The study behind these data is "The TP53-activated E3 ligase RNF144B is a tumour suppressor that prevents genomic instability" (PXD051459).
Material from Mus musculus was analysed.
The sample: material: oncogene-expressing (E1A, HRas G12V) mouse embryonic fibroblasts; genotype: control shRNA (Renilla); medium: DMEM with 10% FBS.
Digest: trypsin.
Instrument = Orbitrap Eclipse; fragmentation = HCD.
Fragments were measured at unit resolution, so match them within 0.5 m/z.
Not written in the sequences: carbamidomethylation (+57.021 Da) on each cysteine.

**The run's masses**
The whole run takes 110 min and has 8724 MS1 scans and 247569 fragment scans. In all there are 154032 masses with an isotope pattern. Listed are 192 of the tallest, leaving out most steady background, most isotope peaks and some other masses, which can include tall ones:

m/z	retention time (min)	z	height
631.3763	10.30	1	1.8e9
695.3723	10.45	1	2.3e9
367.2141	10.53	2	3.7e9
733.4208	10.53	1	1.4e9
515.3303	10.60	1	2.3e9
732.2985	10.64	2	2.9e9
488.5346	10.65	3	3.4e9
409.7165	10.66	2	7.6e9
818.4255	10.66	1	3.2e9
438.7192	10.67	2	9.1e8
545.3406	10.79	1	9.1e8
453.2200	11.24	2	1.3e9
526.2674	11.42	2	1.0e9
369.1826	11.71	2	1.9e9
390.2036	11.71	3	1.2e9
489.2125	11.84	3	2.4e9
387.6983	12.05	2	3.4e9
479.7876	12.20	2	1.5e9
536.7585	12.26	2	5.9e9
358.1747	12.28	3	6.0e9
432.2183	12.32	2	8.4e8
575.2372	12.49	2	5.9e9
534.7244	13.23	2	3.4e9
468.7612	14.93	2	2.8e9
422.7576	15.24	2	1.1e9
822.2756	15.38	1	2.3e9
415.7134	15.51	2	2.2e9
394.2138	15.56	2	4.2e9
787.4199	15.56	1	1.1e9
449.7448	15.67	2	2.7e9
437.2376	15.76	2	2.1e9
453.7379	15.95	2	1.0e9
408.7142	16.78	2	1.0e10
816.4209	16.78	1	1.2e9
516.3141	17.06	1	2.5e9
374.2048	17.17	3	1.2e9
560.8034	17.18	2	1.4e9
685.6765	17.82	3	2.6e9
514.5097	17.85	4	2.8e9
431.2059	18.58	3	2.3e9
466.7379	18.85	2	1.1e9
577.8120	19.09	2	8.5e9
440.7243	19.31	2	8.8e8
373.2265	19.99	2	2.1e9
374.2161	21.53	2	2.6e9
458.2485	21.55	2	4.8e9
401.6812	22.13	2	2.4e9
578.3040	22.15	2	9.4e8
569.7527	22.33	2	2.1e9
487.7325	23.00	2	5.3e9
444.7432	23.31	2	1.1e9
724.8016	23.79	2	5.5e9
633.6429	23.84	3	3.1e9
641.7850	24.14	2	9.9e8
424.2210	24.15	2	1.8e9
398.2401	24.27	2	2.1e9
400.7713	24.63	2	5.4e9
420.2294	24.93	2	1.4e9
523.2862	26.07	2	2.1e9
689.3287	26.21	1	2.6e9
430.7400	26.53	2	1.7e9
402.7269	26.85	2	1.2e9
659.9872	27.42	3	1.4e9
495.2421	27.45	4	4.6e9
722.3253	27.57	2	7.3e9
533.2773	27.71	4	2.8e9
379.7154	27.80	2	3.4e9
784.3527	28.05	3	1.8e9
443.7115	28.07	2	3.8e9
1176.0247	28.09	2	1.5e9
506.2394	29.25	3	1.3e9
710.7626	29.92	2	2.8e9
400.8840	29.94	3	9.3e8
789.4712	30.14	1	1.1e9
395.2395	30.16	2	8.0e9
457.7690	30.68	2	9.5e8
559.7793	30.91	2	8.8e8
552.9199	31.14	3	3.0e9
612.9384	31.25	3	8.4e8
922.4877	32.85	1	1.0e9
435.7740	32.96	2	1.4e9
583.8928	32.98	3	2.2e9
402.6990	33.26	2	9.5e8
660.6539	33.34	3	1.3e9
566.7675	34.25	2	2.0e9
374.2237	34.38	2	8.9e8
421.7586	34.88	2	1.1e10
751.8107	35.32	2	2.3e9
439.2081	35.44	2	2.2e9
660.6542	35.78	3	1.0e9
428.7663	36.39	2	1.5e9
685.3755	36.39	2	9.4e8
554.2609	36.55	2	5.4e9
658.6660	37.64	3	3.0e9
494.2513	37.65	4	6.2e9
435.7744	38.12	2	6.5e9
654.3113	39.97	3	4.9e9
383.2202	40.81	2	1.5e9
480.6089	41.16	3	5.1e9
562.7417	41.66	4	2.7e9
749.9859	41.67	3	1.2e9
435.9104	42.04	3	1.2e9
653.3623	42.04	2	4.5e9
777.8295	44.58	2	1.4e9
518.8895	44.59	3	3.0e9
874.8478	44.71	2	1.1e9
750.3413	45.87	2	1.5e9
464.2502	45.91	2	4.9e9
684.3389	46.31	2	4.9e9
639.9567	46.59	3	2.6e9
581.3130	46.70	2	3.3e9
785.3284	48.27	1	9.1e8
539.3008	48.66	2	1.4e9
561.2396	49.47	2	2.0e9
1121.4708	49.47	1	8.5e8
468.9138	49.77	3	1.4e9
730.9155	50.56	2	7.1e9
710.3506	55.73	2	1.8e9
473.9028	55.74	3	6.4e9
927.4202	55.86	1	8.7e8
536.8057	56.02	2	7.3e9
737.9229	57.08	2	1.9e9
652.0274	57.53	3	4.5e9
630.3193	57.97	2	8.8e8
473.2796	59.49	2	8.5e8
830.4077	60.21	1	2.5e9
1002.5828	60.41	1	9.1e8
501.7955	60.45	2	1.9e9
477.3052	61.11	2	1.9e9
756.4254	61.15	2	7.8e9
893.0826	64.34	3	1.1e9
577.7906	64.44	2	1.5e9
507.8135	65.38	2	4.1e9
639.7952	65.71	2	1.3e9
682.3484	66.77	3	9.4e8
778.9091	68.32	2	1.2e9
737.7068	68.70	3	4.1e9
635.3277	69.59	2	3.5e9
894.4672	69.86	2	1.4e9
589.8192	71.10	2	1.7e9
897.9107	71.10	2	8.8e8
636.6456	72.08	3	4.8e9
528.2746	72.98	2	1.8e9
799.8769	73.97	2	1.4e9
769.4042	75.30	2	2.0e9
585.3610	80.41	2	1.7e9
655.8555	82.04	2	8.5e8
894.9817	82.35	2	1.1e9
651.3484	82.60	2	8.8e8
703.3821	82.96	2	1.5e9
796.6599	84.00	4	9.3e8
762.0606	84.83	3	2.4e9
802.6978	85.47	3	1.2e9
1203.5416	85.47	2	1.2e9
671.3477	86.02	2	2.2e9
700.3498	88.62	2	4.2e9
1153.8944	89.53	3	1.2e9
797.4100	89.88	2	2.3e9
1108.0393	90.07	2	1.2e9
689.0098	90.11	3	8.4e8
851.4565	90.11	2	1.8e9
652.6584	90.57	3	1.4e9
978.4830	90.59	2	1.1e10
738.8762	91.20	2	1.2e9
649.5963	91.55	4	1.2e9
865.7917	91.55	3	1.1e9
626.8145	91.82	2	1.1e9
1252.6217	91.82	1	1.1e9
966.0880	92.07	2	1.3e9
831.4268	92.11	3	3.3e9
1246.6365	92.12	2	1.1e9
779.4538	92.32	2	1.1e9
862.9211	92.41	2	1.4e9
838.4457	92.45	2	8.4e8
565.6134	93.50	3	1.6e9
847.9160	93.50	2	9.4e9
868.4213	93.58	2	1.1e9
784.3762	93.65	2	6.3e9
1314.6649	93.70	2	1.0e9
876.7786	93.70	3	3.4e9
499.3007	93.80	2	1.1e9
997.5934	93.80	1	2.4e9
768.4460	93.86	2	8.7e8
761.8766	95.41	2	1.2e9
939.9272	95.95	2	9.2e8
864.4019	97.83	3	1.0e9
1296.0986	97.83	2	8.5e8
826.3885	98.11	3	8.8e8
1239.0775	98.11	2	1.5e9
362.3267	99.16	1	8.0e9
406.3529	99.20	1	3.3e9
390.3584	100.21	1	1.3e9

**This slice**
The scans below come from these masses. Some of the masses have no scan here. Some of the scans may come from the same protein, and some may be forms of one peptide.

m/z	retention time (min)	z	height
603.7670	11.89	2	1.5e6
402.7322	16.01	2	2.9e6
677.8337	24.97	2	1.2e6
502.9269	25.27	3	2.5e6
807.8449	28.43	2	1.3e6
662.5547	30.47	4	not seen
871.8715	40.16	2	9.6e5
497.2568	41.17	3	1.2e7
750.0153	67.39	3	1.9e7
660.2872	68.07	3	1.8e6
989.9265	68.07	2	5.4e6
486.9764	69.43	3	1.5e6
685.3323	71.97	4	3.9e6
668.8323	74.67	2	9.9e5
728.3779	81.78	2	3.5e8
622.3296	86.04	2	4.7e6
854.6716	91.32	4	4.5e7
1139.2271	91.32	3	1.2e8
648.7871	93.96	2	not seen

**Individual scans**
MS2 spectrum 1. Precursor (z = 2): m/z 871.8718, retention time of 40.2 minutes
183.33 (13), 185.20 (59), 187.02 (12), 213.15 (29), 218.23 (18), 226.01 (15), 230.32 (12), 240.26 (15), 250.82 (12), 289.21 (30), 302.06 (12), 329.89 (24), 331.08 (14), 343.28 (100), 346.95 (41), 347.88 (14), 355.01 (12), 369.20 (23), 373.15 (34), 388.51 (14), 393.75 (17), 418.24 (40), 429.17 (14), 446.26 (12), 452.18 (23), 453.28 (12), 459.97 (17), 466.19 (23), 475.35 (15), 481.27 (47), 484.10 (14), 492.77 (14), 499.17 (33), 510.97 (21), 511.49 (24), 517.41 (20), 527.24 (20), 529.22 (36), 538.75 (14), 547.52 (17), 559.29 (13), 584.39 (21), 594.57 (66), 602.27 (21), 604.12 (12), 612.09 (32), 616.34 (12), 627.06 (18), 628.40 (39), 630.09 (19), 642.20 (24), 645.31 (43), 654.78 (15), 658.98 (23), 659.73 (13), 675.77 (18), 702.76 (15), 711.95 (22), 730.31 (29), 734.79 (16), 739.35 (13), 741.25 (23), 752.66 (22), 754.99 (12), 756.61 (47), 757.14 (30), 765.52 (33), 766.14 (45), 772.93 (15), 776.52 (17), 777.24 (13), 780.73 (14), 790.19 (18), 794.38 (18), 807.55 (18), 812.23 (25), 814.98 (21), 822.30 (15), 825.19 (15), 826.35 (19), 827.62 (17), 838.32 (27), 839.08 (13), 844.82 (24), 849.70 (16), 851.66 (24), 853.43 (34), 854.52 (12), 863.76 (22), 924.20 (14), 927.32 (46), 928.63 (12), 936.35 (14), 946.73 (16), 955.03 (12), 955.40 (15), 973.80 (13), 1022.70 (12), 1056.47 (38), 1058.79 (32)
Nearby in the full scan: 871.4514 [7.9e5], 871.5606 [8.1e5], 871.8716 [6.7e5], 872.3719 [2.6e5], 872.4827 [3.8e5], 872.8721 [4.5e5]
Fragment annotation: 218.23 y2+ +AK; 289.21 y3+ +A; 452.18 y4+ +Y; 612.09 y5+ +C; 741.25 y6+ +E; 812.23 y7+ +A; 927.32 y8+ +D; 1056.47 y9+ +E; 529.22 y9++; 766.14 y14++; 213.15 b2+ +VL; 373.15 b3+ +C; 559.29 b5+ +GE; 630.09 b6+ +A; 185.20 a2+; 602.27 a6+
Peptide call: VLCGEAGEDAECYAAK, probability 0.99

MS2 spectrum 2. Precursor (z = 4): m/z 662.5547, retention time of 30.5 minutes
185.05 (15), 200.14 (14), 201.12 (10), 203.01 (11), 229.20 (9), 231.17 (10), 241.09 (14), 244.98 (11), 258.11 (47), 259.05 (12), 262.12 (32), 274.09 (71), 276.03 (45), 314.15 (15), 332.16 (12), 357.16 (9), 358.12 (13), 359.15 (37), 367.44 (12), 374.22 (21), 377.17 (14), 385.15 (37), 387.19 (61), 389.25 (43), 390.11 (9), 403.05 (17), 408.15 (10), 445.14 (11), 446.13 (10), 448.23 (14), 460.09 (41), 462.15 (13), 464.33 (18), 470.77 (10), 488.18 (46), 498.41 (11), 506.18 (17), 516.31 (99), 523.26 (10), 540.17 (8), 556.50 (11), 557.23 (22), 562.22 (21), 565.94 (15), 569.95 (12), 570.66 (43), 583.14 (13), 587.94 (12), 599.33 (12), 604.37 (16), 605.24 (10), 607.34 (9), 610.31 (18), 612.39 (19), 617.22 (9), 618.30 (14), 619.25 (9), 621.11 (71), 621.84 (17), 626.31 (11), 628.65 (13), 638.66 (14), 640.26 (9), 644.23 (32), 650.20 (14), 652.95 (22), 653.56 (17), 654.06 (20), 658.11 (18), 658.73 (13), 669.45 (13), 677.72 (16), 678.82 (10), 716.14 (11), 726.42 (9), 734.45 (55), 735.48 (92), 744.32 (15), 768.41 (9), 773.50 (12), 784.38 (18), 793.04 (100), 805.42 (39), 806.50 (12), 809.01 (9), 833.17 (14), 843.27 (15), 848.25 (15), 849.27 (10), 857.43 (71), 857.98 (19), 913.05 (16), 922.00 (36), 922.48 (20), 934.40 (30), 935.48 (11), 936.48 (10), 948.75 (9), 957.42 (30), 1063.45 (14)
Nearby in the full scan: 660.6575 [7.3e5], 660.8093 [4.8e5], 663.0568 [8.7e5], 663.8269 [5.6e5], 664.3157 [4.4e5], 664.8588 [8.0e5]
Fragment annotation: 377.17 y3+ +ETK; 506.18 y4+ +E; 734.45 y6+ +LD; 805.42 y7+ +A; 934.40 y8+ +E; 1063.45 y9+ +E; 200.14 b2+ +KA; 557.23 b6+; 357.16 b7++ +R; 570.66 b11++; 677.72 b13++ +TN; 735.48 b14++ +D; 793.04 b15++ +D; 857.43 b16++ +E; 922.00 b17++ +E; 957.42 b18++ +A; 621.11 y5+ or b12++; 806.50 y7+ 13C; 935.48 y8+ 13C
Peptide call: KAN[Deamidated]GNARPETVTNDDEEALDEETK, probability 0.70; KANGN[Deamidated]ARPETVTNDDEEALDEETK, probability 0.25; KANGNARPETVTN[Deamidated]DDEEALDEETK, probability 0.05
The doubt is over which residue is modified.

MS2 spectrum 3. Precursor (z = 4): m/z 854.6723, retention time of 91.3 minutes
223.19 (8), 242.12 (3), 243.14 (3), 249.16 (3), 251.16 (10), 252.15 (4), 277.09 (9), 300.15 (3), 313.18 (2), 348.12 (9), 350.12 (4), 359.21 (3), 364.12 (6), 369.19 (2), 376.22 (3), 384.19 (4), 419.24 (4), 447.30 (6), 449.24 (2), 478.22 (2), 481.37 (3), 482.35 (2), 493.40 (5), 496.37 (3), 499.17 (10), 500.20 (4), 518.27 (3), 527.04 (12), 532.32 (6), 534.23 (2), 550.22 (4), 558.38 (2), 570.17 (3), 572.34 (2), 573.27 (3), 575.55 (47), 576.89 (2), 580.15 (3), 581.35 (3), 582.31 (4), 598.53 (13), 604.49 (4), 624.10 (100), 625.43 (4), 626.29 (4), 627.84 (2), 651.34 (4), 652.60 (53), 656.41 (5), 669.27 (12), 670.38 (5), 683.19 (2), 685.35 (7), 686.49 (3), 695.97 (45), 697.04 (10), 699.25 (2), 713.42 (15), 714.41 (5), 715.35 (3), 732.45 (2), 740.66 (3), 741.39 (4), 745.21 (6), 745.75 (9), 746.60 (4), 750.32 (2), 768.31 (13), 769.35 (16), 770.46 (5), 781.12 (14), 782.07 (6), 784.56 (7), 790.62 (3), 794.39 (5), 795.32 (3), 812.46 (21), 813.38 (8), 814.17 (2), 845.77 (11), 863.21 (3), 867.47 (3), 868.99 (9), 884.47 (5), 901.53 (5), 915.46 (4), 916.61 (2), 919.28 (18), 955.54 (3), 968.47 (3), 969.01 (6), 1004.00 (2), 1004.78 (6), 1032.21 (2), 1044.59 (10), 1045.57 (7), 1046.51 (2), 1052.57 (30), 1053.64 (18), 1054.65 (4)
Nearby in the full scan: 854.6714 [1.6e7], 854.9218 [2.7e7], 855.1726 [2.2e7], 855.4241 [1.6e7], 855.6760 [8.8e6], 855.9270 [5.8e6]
Fragment annotation: 359.21 y3+ +ALR; 496.37 y4+ +H; 656.41 y5+ +C; 769.35 y6+ +L; 884.47 y7+ +D; 955.54 y8+ +A; 1052.57 y9+ +P; 527.04 y9++; 575.55 y10++ +P; 624.10 y11++ +P; 652.60 y12++ +G; 695.97 y13++ +S; 745.75 y14++ +V; 781.12 y15++ +A; 845.77 y16++ +E; 919.28 y17++ +F; 868.99 y25+++; 251.16 b2+ +SY; 550.22 b5+ +IEG; 713.42 b6+ +Y; 812.46 b7+ +V; 598.53 b11++; 1044.59 y20-H2O++; 532.32 b5-H2O+; 794.39 b7-H2O+; 223.19 a2+; 714.41 b6+ 13C; 770.46 y6+ 13C; 795.32 b7-H2O+ 13C; 813.38 b7+ 13C
Peptide call: SYIEGYVPSQADVAVFEAVSGPPPADLCHALR, probability 0.99

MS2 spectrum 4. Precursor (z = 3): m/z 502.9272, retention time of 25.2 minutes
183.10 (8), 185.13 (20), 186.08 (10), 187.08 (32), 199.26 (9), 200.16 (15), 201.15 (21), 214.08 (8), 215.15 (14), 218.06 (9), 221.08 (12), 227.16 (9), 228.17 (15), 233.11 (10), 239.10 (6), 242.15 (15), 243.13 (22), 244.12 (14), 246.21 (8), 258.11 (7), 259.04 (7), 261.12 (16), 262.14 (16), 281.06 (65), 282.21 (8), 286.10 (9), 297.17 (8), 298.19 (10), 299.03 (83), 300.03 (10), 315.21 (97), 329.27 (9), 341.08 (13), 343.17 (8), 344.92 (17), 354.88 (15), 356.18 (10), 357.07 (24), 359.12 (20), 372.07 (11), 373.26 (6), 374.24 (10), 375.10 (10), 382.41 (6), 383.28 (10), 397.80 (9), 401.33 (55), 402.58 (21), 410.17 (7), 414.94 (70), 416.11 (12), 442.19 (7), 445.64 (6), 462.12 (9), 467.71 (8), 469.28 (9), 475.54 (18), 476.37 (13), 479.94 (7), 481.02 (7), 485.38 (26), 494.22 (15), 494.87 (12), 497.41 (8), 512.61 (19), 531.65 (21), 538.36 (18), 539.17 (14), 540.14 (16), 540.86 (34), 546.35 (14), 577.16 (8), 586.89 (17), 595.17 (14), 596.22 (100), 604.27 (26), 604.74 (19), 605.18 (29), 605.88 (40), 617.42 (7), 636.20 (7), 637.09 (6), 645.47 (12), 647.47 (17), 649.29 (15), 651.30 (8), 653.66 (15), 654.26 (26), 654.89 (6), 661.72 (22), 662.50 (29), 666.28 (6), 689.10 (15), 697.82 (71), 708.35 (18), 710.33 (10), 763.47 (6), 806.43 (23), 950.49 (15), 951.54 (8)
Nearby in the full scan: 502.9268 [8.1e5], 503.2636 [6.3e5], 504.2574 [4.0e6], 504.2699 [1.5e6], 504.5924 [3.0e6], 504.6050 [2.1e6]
Fragment annotation: 401.33 y3+ +PER; 538.36 y4+ +H; 651.30 y5+ +L; 708.35 y6+ +G; 354.88 y6++; 950.49 y8+ +NQ; 604.27 y10++ +QE; 697.82 y12++ +SV; 201.15 b2+ +LS; 485.38 b9++; 183.10 b2-H2O+; 951.54 y8+ 13C
Peptide call: LSVQENQGLHPER, probability 0.99

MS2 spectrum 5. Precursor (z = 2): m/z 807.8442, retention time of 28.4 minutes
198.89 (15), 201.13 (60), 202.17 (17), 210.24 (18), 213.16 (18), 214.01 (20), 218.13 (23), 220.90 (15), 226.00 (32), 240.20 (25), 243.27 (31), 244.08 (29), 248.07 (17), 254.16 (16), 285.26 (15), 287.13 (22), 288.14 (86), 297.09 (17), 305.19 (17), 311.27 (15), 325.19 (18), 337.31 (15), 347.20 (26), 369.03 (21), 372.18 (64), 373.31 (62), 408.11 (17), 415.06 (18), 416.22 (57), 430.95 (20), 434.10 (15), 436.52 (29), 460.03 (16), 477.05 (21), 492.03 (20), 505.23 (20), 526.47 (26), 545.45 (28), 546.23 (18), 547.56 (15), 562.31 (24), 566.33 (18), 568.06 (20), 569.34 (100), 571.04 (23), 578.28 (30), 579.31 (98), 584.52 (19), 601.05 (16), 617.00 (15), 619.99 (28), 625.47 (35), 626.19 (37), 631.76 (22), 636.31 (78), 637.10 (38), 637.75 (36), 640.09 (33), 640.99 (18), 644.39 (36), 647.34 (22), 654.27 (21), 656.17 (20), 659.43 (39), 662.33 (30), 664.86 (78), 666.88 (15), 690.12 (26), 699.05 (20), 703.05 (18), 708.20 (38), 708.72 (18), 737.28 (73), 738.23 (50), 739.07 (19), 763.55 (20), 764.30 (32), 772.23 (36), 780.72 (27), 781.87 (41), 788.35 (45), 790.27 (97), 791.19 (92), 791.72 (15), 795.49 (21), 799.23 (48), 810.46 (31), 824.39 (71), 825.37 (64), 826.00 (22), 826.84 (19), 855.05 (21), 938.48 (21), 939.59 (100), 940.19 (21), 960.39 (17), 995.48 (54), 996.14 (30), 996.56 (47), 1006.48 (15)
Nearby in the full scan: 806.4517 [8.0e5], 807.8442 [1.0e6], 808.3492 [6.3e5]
Fragment annotation: 416.22 y3+ +QIR; 579.31 y4+ +Y; 636.31 y5+ +G; 737.28 y6+ +T; 824.39 y7+ +S; 938.48 y8+ +N; 995.48 y9+ +G; 772.23 y14++; 201.13 b2+ +AE; 505.23 b5+ +SCG; 562.31 y4-NH3+; 288.14 y2+ or b3+
Peptide call: AESCGN[Deamidated]GNSTGYQIR, probability 0.90; AESCGNGN[Deamidated]STGYQIR, probability 0.10
The doubt is over which residue is modified.

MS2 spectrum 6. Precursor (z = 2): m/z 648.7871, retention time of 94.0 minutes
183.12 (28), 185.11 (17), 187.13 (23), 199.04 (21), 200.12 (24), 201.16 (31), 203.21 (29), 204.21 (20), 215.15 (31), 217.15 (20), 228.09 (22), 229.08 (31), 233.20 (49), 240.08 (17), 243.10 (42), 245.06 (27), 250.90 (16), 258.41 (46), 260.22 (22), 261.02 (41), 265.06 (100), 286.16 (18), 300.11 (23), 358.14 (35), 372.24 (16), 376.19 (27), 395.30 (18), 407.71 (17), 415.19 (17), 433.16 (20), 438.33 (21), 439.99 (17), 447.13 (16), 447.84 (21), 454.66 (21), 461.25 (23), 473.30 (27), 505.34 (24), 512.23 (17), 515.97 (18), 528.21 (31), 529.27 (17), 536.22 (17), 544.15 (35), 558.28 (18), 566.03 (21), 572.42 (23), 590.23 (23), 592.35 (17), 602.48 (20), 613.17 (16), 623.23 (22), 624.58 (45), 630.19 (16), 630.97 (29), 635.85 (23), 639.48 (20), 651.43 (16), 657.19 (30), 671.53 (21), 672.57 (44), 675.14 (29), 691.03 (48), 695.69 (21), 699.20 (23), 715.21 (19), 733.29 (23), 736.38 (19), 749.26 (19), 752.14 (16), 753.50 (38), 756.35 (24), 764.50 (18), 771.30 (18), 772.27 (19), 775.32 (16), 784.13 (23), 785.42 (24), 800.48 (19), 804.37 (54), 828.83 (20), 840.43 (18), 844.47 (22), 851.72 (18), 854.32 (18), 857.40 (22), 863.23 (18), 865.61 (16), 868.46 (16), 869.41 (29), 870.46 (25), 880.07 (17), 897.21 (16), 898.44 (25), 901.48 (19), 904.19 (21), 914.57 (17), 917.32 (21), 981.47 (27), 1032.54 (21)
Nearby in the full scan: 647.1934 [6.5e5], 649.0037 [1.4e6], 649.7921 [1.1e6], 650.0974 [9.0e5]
Fragment annotation: 265.06 y2+ +MD; 261.02 b2+ +FL; 376.19 b3+ +D; 505.34 b4+ +E; 733.29 b6+ +LD; 804.37 b7+ +A; 1032.54 b9+ +VE; 243.10 b2-H2O+; 358.14 b3-H2O+; 715.21 b6-H2O+; 233.20 a2+
Peptide call: FLDELDAVEMD, probability 0.90

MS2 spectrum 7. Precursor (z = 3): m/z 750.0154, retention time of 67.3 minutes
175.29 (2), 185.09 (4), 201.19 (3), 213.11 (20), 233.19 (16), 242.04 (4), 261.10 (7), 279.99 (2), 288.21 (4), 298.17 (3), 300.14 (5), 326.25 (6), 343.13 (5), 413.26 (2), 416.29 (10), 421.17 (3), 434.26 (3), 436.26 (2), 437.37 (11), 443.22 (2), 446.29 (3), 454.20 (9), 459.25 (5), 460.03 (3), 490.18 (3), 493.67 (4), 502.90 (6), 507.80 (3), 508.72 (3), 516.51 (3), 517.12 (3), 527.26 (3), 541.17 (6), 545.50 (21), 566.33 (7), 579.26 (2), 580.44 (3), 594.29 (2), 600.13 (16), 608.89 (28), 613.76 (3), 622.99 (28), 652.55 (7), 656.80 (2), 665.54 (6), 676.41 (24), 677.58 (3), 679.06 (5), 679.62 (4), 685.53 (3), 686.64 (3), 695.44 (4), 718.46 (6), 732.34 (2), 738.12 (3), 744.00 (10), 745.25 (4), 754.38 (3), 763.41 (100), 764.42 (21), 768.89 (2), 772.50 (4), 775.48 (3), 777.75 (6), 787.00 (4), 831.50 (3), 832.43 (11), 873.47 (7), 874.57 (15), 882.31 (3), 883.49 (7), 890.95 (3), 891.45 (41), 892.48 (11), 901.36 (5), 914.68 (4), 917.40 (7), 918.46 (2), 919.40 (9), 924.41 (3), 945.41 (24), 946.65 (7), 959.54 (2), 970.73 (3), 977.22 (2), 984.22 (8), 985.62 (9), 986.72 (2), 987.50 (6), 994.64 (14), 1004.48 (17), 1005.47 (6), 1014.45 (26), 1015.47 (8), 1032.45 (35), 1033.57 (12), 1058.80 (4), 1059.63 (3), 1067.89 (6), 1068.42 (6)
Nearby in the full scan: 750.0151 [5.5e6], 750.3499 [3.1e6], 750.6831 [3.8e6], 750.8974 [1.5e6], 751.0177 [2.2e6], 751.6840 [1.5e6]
Fragment annotation: 288.21 y2+ +IR; 416.29 y3+ +Q; 545.50 y4+ +E; 676.41 y5+ +M; 763.41 y6+ +S; 891.45 y7+ +Q; 1004.48 y8+ +L; 608.89 y10++ +PD; 994.64 y17++; 261.10 b2+ +IF; 421.17 b3+ +C; 832.43 b7+; 945.41 b8+ +L; 1032.45 b9+ +S; 622.99 b11++ +PD; 873.47 y7-H2O+; 985.62 y17-H2O++; 1014.45 b9-H2O+; 233.19 a2+; 677.58 y5+ 13C; 764.42 y6+ 13C; 892.48 y7+ 13C; 1005.47 y8+ 13C; 1015.47 b9-H2O+ 13C; 1033.57 b9+ 13C
Peptide call: IFCCHGGLSPDLQSMEQIR, probability 0.99

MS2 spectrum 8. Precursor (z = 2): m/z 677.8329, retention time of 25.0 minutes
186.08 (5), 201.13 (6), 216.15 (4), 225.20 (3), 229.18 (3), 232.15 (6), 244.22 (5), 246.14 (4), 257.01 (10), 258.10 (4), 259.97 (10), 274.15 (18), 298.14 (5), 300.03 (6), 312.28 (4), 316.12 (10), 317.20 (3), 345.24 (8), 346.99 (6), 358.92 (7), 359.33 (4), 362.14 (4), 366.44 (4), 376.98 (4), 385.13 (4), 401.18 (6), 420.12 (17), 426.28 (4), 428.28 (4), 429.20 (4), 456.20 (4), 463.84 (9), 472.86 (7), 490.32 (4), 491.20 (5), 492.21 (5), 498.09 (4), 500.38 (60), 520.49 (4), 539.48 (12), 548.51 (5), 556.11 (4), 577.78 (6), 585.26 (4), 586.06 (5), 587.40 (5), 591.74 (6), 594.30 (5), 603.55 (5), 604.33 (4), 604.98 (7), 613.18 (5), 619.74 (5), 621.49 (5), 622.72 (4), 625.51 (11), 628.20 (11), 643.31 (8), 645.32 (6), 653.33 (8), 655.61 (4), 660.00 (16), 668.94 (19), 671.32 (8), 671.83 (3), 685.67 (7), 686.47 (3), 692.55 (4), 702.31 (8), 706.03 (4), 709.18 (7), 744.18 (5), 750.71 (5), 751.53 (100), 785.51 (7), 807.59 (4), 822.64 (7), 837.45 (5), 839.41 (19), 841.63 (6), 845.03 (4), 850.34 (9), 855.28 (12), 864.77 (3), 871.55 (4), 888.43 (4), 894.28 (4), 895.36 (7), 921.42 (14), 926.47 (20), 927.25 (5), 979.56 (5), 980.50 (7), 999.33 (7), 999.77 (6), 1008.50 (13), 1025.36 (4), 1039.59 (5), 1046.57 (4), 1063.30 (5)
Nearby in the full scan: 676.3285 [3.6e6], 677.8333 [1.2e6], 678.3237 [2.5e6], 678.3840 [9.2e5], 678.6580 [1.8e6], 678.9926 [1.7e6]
Fragment annotation: 274.15 y2+ +VR; 500.38 y4+ +PE; 702.31 y6+ +SD; 839.41 y7+ +H; 420.12 y7++; 926.47 y8+ +S; 463.84 y8++; 1039.59 y9+ +L; 201.13 b2+ +LS; 316.12 b3+ +D; 653.33 b6+ +LSH; 855.28 b8+ +SD; 298.14 b3-H2O+; 837.45 b8-H2O+; 401.18 a4+; 668.94 precursor-H2O++
Peptide call: LSDLSHSDPEVR, probability 0.99

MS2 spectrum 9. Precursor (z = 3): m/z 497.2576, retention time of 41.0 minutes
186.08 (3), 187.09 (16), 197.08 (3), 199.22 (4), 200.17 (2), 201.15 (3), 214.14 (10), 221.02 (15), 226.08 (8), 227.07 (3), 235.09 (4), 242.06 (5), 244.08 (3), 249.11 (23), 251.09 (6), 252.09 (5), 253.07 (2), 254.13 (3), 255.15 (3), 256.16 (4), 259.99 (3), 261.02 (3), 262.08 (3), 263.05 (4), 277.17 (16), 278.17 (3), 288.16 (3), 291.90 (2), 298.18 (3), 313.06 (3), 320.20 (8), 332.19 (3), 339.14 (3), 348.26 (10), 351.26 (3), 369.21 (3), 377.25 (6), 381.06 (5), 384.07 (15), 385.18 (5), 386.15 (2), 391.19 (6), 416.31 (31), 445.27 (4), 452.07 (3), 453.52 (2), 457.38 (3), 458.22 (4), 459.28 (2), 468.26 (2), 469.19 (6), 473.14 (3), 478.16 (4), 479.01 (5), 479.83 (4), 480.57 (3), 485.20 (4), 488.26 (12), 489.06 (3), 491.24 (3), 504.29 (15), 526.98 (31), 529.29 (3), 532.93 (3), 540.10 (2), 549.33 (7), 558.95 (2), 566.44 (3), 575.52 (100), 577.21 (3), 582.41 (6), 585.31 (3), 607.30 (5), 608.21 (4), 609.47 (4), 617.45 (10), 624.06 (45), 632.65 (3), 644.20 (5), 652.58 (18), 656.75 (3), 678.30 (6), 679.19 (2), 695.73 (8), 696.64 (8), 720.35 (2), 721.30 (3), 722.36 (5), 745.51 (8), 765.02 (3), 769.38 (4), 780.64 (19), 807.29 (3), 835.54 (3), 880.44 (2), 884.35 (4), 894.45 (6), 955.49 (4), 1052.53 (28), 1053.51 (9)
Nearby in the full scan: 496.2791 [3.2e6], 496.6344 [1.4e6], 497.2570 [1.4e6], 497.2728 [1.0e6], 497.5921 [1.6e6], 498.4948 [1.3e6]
Relative to scan 3, the neutral mass is about 1925.91 Da lighter. The peaks in common include that scan's y6+, y7+, y8+, y9+, y9++, y10++, y11++ and y12++.
Fragment annotation: 288.16 y2+ +LR; 249.11 y4++ +HA; 769.38 y6+ +LC; 884.35 y7+ +D; 955.49 y8+ +A; 1052.53 y9+ +P; 526.98 y9++; 575.52 y10++ +P; 384.07 y10+++; 624.06 y11++ +P; 416.31 y11+++; 652.58 y12++ +G; 187.09 b2+ +VS; 244.08 b3+ +G; 721.30 b8+; 1053.51 y9+ 13C
Peptide call: VSGPPPADLCHALR, probability 0.99

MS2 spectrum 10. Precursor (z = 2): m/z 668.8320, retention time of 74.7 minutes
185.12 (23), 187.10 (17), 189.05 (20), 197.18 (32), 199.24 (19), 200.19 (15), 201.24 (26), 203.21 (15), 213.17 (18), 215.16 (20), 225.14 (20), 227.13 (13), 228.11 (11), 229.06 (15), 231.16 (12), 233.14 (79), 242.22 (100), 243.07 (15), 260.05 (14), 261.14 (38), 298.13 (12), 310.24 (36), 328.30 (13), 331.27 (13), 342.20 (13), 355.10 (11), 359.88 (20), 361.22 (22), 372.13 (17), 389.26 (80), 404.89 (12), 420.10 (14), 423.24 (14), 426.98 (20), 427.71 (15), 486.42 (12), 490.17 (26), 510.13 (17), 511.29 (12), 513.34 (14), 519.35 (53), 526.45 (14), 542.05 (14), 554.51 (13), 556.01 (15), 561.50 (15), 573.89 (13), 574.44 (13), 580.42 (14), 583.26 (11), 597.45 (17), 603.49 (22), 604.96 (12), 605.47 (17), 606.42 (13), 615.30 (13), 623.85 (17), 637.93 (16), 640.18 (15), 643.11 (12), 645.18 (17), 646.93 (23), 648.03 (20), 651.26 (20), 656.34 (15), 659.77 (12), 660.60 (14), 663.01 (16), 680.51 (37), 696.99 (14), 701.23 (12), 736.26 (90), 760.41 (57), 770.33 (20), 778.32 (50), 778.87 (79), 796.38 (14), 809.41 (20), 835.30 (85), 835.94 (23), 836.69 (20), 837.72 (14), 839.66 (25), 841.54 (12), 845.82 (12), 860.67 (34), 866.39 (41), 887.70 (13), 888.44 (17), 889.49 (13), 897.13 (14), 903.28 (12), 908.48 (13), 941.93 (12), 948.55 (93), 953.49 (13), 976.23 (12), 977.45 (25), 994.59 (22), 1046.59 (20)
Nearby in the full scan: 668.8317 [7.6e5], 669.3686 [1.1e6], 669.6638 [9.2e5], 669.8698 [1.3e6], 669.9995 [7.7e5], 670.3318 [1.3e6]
Fragment annotation: 490.17 y4+; 736.26 y6+ +MD; 835.30 y7+ +V; 948.55 y8+ +L; 242.22 b2+ +IQ; 389.26 b3+ +F; 225.14 b2-NH3+; 372.13 b3-NH3+; 361.22 y3+ or a3+; 659.77 precursor-H2O++
Peptide call: IQFLVMDEADR, probability 0.99

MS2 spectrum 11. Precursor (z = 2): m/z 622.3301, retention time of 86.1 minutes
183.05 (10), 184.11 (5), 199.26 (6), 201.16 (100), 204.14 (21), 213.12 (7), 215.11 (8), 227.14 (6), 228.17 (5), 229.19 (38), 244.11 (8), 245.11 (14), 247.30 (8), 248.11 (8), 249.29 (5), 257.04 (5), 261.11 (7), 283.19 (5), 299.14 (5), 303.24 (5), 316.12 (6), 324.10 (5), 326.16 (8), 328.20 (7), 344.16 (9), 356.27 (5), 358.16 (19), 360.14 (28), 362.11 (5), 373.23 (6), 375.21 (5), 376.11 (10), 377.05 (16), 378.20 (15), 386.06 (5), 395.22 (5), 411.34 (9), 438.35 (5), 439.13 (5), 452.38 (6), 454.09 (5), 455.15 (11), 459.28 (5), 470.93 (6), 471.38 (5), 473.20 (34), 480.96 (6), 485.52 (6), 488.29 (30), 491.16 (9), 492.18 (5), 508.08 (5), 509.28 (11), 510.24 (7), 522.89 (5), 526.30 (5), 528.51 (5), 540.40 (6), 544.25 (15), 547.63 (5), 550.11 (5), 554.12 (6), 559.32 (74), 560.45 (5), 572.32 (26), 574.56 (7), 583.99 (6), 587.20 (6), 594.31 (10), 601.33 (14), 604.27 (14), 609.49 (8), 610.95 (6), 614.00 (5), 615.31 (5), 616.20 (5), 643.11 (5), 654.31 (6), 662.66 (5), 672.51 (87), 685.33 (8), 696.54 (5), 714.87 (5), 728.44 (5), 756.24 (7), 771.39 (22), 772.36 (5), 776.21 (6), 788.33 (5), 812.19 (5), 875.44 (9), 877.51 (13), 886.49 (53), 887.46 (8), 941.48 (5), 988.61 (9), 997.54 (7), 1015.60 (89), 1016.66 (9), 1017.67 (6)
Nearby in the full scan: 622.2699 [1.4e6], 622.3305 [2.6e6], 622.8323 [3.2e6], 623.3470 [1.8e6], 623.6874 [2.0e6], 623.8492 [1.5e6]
Fragment annotation: 204.14 y2+ +GK; 303.24 y3+ +V; 360.14 y4+ +G; 488.29 y5+ +Q; 559.32 y6+ +A; 672.51 y7+ +I; 771.39 y8+ +V; 886.49 y9+ +D; 1015.60 y10+ +E; 229.19 b2+ +N[Deamidated]I; 358.16 b3+ +E; 473.20 b4+ +D; 572.32 b5+ +V; 685.33 b6+ +I; 941.48 b9+ +AQG; 997.54 y10-H2O+; 455.15 b4-H2O+; 201.16 a2+; 544.25 a5+; 728.44 a7+; 560.45 y6+ 13C; 772.36 y8+ 13C; 887.46 y9+ 13C; 1016.66 y10+ 13C
Peptide call: N[Deamidated]IEDVIAQGVGK, probability 0.95

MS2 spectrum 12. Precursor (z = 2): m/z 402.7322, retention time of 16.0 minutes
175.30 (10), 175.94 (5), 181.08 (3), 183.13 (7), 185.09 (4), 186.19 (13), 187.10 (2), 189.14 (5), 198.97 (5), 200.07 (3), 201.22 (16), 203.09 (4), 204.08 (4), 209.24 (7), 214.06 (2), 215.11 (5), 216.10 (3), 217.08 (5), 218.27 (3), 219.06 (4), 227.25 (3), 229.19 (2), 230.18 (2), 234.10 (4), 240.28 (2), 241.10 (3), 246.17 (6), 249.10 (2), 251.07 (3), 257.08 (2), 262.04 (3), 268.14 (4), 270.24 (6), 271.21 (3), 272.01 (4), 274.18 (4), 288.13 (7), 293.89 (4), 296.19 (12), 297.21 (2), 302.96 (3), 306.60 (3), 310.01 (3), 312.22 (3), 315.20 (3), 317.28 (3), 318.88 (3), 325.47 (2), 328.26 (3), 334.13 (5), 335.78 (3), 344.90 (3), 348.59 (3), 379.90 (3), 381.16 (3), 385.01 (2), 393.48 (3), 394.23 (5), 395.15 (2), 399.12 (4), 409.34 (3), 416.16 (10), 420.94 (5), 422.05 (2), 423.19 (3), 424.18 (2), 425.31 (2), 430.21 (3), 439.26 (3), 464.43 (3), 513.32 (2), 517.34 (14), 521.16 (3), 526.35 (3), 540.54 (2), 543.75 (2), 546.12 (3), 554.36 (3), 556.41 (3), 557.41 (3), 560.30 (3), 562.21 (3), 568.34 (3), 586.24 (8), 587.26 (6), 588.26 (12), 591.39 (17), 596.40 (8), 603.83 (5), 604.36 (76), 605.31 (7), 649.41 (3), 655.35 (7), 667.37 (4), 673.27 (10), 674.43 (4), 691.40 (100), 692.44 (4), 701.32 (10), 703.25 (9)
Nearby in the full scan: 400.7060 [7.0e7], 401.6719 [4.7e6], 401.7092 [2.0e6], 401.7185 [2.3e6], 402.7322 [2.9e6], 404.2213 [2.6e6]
Fragment annotation: 175.30 y1+ +R; 416.16 y3+ +QL; 604.36 y5+ +ST; 691.40 y6+ +S; 201.22 b2+ +LS; 586.24 y5-H2O+; 673.27 y6-H2O+; 183.13 b2-H2O+; 517.34 y4+ or b5+; 605.31 y5+ 13C; 692.44 y6+ 13C
Peptide call: LSSTQLR, probability 0.99

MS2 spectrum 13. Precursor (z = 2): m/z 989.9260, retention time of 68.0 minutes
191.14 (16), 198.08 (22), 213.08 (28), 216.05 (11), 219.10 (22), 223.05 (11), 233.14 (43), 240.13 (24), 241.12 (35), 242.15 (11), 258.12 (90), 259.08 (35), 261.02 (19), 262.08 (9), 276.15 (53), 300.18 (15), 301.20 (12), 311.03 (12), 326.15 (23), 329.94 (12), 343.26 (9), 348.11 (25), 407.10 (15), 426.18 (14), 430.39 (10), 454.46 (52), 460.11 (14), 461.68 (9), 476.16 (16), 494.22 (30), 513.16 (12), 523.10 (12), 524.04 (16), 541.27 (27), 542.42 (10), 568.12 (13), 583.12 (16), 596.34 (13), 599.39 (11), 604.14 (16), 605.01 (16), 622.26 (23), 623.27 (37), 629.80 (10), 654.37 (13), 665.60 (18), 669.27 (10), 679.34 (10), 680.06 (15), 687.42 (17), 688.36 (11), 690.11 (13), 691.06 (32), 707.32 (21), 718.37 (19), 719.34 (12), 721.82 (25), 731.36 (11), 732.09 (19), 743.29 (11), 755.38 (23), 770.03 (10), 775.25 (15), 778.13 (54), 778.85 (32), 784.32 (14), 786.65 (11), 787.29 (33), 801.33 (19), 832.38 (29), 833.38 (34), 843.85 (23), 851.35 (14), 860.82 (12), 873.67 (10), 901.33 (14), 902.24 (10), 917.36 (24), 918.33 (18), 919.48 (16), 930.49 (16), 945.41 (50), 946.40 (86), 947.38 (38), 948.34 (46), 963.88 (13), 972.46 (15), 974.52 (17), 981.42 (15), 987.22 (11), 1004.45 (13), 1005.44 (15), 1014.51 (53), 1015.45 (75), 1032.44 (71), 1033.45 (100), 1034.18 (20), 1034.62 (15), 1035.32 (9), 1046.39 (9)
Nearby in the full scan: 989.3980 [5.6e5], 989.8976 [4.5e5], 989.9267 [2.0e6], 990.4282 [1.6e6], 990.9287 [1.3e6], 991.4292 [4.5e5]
Relative to scan 7, this peptide measures about 269.19 Da lighter. Recurring here: scan 7's b7+, b8+ and b9+. Moved by the same mass: scan 7's y4+ to 276.15 (y2+ here), y5+ to 407.10 (y3+ here), y6+ to 494.22 (y4+ here), y7+ to 622.26 (y5+ here).
Fragment annotation: 276.15 y2+ +EQ; 407.10 y3+ +M; 494.22 y4+ +S; 622.26 y5+ +Q; 947.38 y8+ +PDL; 718.37 b5+; 775.25 b6+ +G; 832.38 b7+ +G; 945.41 b8+ +L; 1032.44 b9+ +S; 476.16 y4-H2O+; 833.38 y7-NH3+; 233.14 a2+
Peptide call: IFCCHGGLSPDLQSMEQ, probability 0.99

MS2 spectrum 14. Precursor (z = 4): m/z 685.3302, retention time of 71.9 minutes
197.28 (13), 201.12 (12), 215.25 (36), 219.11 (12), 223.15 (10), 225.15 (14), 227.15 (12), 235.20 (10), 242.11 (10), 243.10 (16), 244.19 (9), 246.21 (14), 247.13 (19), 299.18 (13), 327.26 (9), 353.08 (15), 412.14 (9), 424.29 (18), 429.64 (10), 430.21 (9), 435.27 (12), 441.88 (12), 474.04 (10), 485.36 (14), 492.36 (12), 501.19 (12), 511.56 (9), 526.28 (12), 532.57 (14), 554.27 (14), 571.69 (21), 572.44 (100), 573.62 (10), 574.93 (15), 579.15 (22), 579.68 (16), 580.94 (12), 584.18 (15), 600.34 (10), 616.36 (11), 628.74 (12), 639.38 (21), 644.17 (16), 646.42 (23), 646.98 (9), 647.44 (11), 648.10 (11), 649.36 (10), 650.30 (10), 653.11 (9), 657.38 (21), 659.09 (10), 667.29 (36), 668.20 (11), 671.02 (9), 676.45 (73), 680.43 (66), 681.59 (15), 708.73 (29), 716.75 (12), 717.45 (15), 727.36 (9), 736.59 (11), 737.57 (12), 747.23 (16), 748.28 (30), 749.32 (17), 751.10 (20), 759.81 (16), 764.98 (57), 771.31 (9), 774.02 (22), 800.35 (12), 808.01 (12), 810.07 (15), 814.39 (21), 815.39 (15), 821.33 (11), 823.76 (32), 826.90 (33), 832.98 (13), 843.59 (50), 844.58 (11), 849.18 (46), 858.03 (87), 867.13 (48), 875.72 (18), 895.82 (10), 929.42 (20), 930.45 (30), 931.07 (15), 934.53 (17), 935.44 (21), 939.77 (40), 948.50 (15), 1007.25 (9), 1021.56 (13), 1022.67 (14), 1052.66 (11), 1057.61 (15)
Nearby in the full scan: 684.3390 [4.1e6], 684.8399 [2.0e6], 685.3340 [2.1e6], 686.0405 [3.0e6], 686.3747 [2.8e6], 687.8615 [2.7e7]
Fragment annotation: 246.21 y2+ +VK; 492.36 y4+ +FV; 680.43 y6+ +TS; 843.59 y7+ +Y; 243.10 b2+ +EI; 717.45 b12++; 774.02 b13++ +I; 823.76 b14++ +V; 867.13 b15++ +S; 225.15 b2-H2O+; 930.45 b8-H2O+; 764.98 b13-H2O++; 858.03 b15-H2O++; 215.25 a2+; 948.50 b8+ or b16++; 681.59 y6+ 13C; 844.58 y7+ 13C
Peptide call: EIQAMSQCHHPNIVSYYTSFVVK, probability 0.99

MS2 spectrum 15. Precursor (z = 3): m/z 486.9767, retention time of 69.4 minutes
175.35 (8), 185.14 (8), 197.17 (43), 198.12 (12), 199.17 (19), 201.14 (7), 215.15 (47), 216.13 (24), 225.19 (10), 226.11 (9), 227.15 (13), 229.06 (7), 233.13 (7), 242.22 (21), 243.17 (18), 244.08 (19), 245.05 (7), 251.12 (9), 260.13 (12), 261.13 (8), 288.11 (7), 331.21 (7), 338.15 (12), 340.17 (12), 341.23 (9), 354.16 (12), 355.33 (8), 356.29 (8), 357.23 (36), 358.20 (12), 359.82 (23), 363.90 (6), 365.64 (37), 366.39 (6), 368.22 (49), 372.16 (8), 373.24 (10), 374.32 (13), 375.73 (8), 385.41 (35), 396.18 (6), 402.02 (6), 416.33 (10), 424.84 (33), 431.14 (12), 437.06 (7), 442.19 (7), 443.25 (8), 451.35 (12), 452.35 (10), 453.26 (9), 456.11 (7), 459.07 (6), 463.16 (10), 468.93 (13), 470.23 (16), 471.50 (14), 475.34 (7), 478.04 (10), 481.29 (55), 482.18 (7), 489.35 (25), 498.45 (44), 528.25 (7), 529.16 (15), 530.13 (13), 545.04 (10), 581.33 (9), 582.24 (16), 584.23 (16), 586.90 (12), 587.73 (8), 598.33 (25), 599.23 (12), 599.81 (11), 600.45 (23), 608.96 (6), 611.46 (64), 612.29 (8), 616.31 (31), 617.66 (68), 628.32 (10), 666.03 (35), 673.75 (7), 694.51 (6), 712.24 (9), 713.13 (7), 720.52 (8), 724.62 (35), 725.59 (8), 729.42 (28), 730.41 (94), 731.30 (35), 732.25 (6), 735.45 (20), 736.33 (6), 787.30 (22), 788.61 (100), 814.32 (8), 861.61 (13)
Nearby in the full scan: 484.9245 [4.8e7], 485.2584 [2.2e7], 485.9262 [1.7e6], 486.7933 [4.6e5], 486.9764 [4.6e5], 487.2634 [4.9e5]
Fragment annotation: 175.35 y1+ +R; 385.41 y3+ +PL; 498.45 y4+ +L; 611.46 y5+ +I; 724.62 y6+ +L; 861.61 y7+ +H; 608.96 y10++ +EIL; 666.03 y11++ +N; 372.16 b3+ +KNE; 598.33 b5+ +IL; 735.45 b6+ +H; 368.22 b6++; 424.84 b7++ +L; 225.19 b2-H2O+; 215.15 a2+; 599.23 b5+ 13C; 612.29 y5+ 13C; 725.59 y6+ 13C; 736.33 b6+ 13C
Peptide call: KNEILHLILPLR, probability 0.99

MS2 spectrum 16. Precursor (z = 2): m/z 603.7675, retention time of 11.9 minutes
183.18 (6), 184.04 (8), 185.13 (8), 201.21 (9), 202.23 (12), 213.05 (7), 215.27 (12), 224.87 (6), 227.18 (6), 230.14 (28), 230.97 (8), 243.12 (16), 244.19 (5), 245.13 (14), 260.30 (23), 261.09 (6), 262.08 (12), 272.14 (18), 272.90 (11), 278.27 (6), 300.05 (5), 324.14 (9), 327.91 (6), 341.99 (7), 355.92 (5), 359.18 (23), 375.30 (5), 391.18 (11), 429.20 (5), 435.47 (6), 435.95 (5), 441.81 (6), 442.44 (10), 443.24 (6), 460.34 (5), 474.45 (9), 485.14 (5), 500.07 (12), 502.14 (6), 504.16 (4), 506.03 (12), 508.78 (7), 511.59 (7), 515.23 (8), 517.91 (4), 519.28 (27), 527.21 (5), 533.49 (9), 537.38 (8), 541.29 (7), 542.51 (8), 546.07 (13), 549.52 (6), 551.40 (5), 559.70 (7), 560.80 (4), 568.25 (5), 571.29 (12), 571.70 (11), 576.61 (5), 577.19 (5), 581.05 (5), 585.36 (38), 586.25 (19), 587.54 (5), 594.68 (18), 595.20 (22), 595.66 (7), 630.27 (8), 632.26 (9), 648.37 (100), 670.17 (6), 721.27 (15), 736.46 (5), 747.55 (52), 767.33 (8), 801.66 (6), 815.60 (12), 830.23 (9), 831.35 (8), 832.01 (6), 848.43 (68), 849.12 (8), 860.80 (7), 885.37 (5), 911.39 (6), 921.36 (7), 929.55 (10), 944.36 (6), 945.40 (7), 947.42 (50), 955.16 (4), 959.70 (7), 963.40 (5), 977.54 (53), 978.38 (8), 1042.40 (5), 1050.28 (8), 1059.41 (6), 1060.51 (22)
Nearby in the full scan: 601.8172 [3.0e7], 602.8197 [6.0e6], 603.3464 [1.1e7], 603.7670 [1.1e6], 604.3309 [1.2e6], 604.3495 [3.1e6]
Fragment annotation: 262.08 y2+ +SR; 391.18 y3+ +E; 519.28 y4+ +Q; 648.37 y5+ +E; 747.55 y6+ +V; 848.43 y7+ +T; 977.54 y8+ +E; 230.14 b2+ +ND; 359.18 b3+ +E; 460.34 b4+ +T; 945.40 b8+; 630.27 y5-H2O+; 213.05 b2-NH3+; 541.29 b5-H2O+; 202.23 a2+; 594.68 precursor-H2O++; 978.38 y8+ 13C
Peptide call: NDETVEQESR, probability 0.99

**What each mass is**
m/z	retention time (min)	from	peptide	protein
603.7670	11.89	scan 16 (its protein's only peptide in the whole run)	NDETVEQESR	Gprasp2 (rests on one peptide)
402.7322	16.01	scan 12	LSSTQLR	Timeless
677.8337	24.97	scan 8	LSDLSHSDPEVR	Heatr6
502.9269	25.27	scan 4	LSVQENQGLHPER	Wdr73
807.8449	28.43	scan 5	AESCGN[Deamidated]GNSTGYQIR (site uncertain)	Dhx36
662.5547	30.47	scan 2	KAN[Deamidated]GNARPETVTNDDEEALDEETK (site uncertain)	Rbm25
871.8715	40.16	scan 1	VLCGEAGEDAECYAAK	Ipo8
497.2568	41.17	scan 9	VSGPPPADLCHALR	Eef1b
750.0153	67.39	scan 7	IFCCHGGLSPDLQSMEQIR	Ppp1ca (or a close relative)
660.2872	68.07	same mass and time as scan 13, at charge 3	IFCCHGGLSPDLQSMEQ	Ppp1ca (or a close relative)
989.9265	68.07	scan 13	IFCCHGGLSPDLQSMEQ	Ppp1ca (or a close relative)
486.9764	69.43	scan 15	KNEILHLILPLR	Wdr73
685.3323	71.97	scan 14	EIQAMSQCHHPNIVSYYTSFVVK	Oxsr1
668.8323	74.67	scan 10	IQFLVMDEADR	Ddx49
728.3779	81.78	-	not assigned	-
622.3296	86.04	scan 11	N[Deamidated]IEDVIAQGVGK	Rplp2
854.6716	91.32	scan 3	SYIEGYVPSQADVAVFEAVSGPPPADLCHALR	Eef1b
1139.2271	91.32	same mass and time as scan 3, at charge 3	SYIEGYVPSQADVAVFEAVSGPPPADLCHALR	Eef1b
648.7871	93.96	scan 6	FLDELDAVEMD	Polr1c

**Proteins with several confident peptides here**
- Scans 3 and 9: 2 peptides of Elongation factor 1-beta (Eef1b, O70251). These scans cover residues 23-54 of its 225 residues.
- Scans 4 and 15: 2 peptides of Integrator complex assembly factor WDR73 (Wdr73, Q9CWR1). These scans cover residues 48-72 of its 371 residues.
- Scans 7 and 13: 2 peptides of Serine/threonine-protein phosphatase PP1-alpha catalytic subunit (Ppp1ca, P62137). These scans cover residues 169-187 of its 330 residues. Each could also come from a close relative.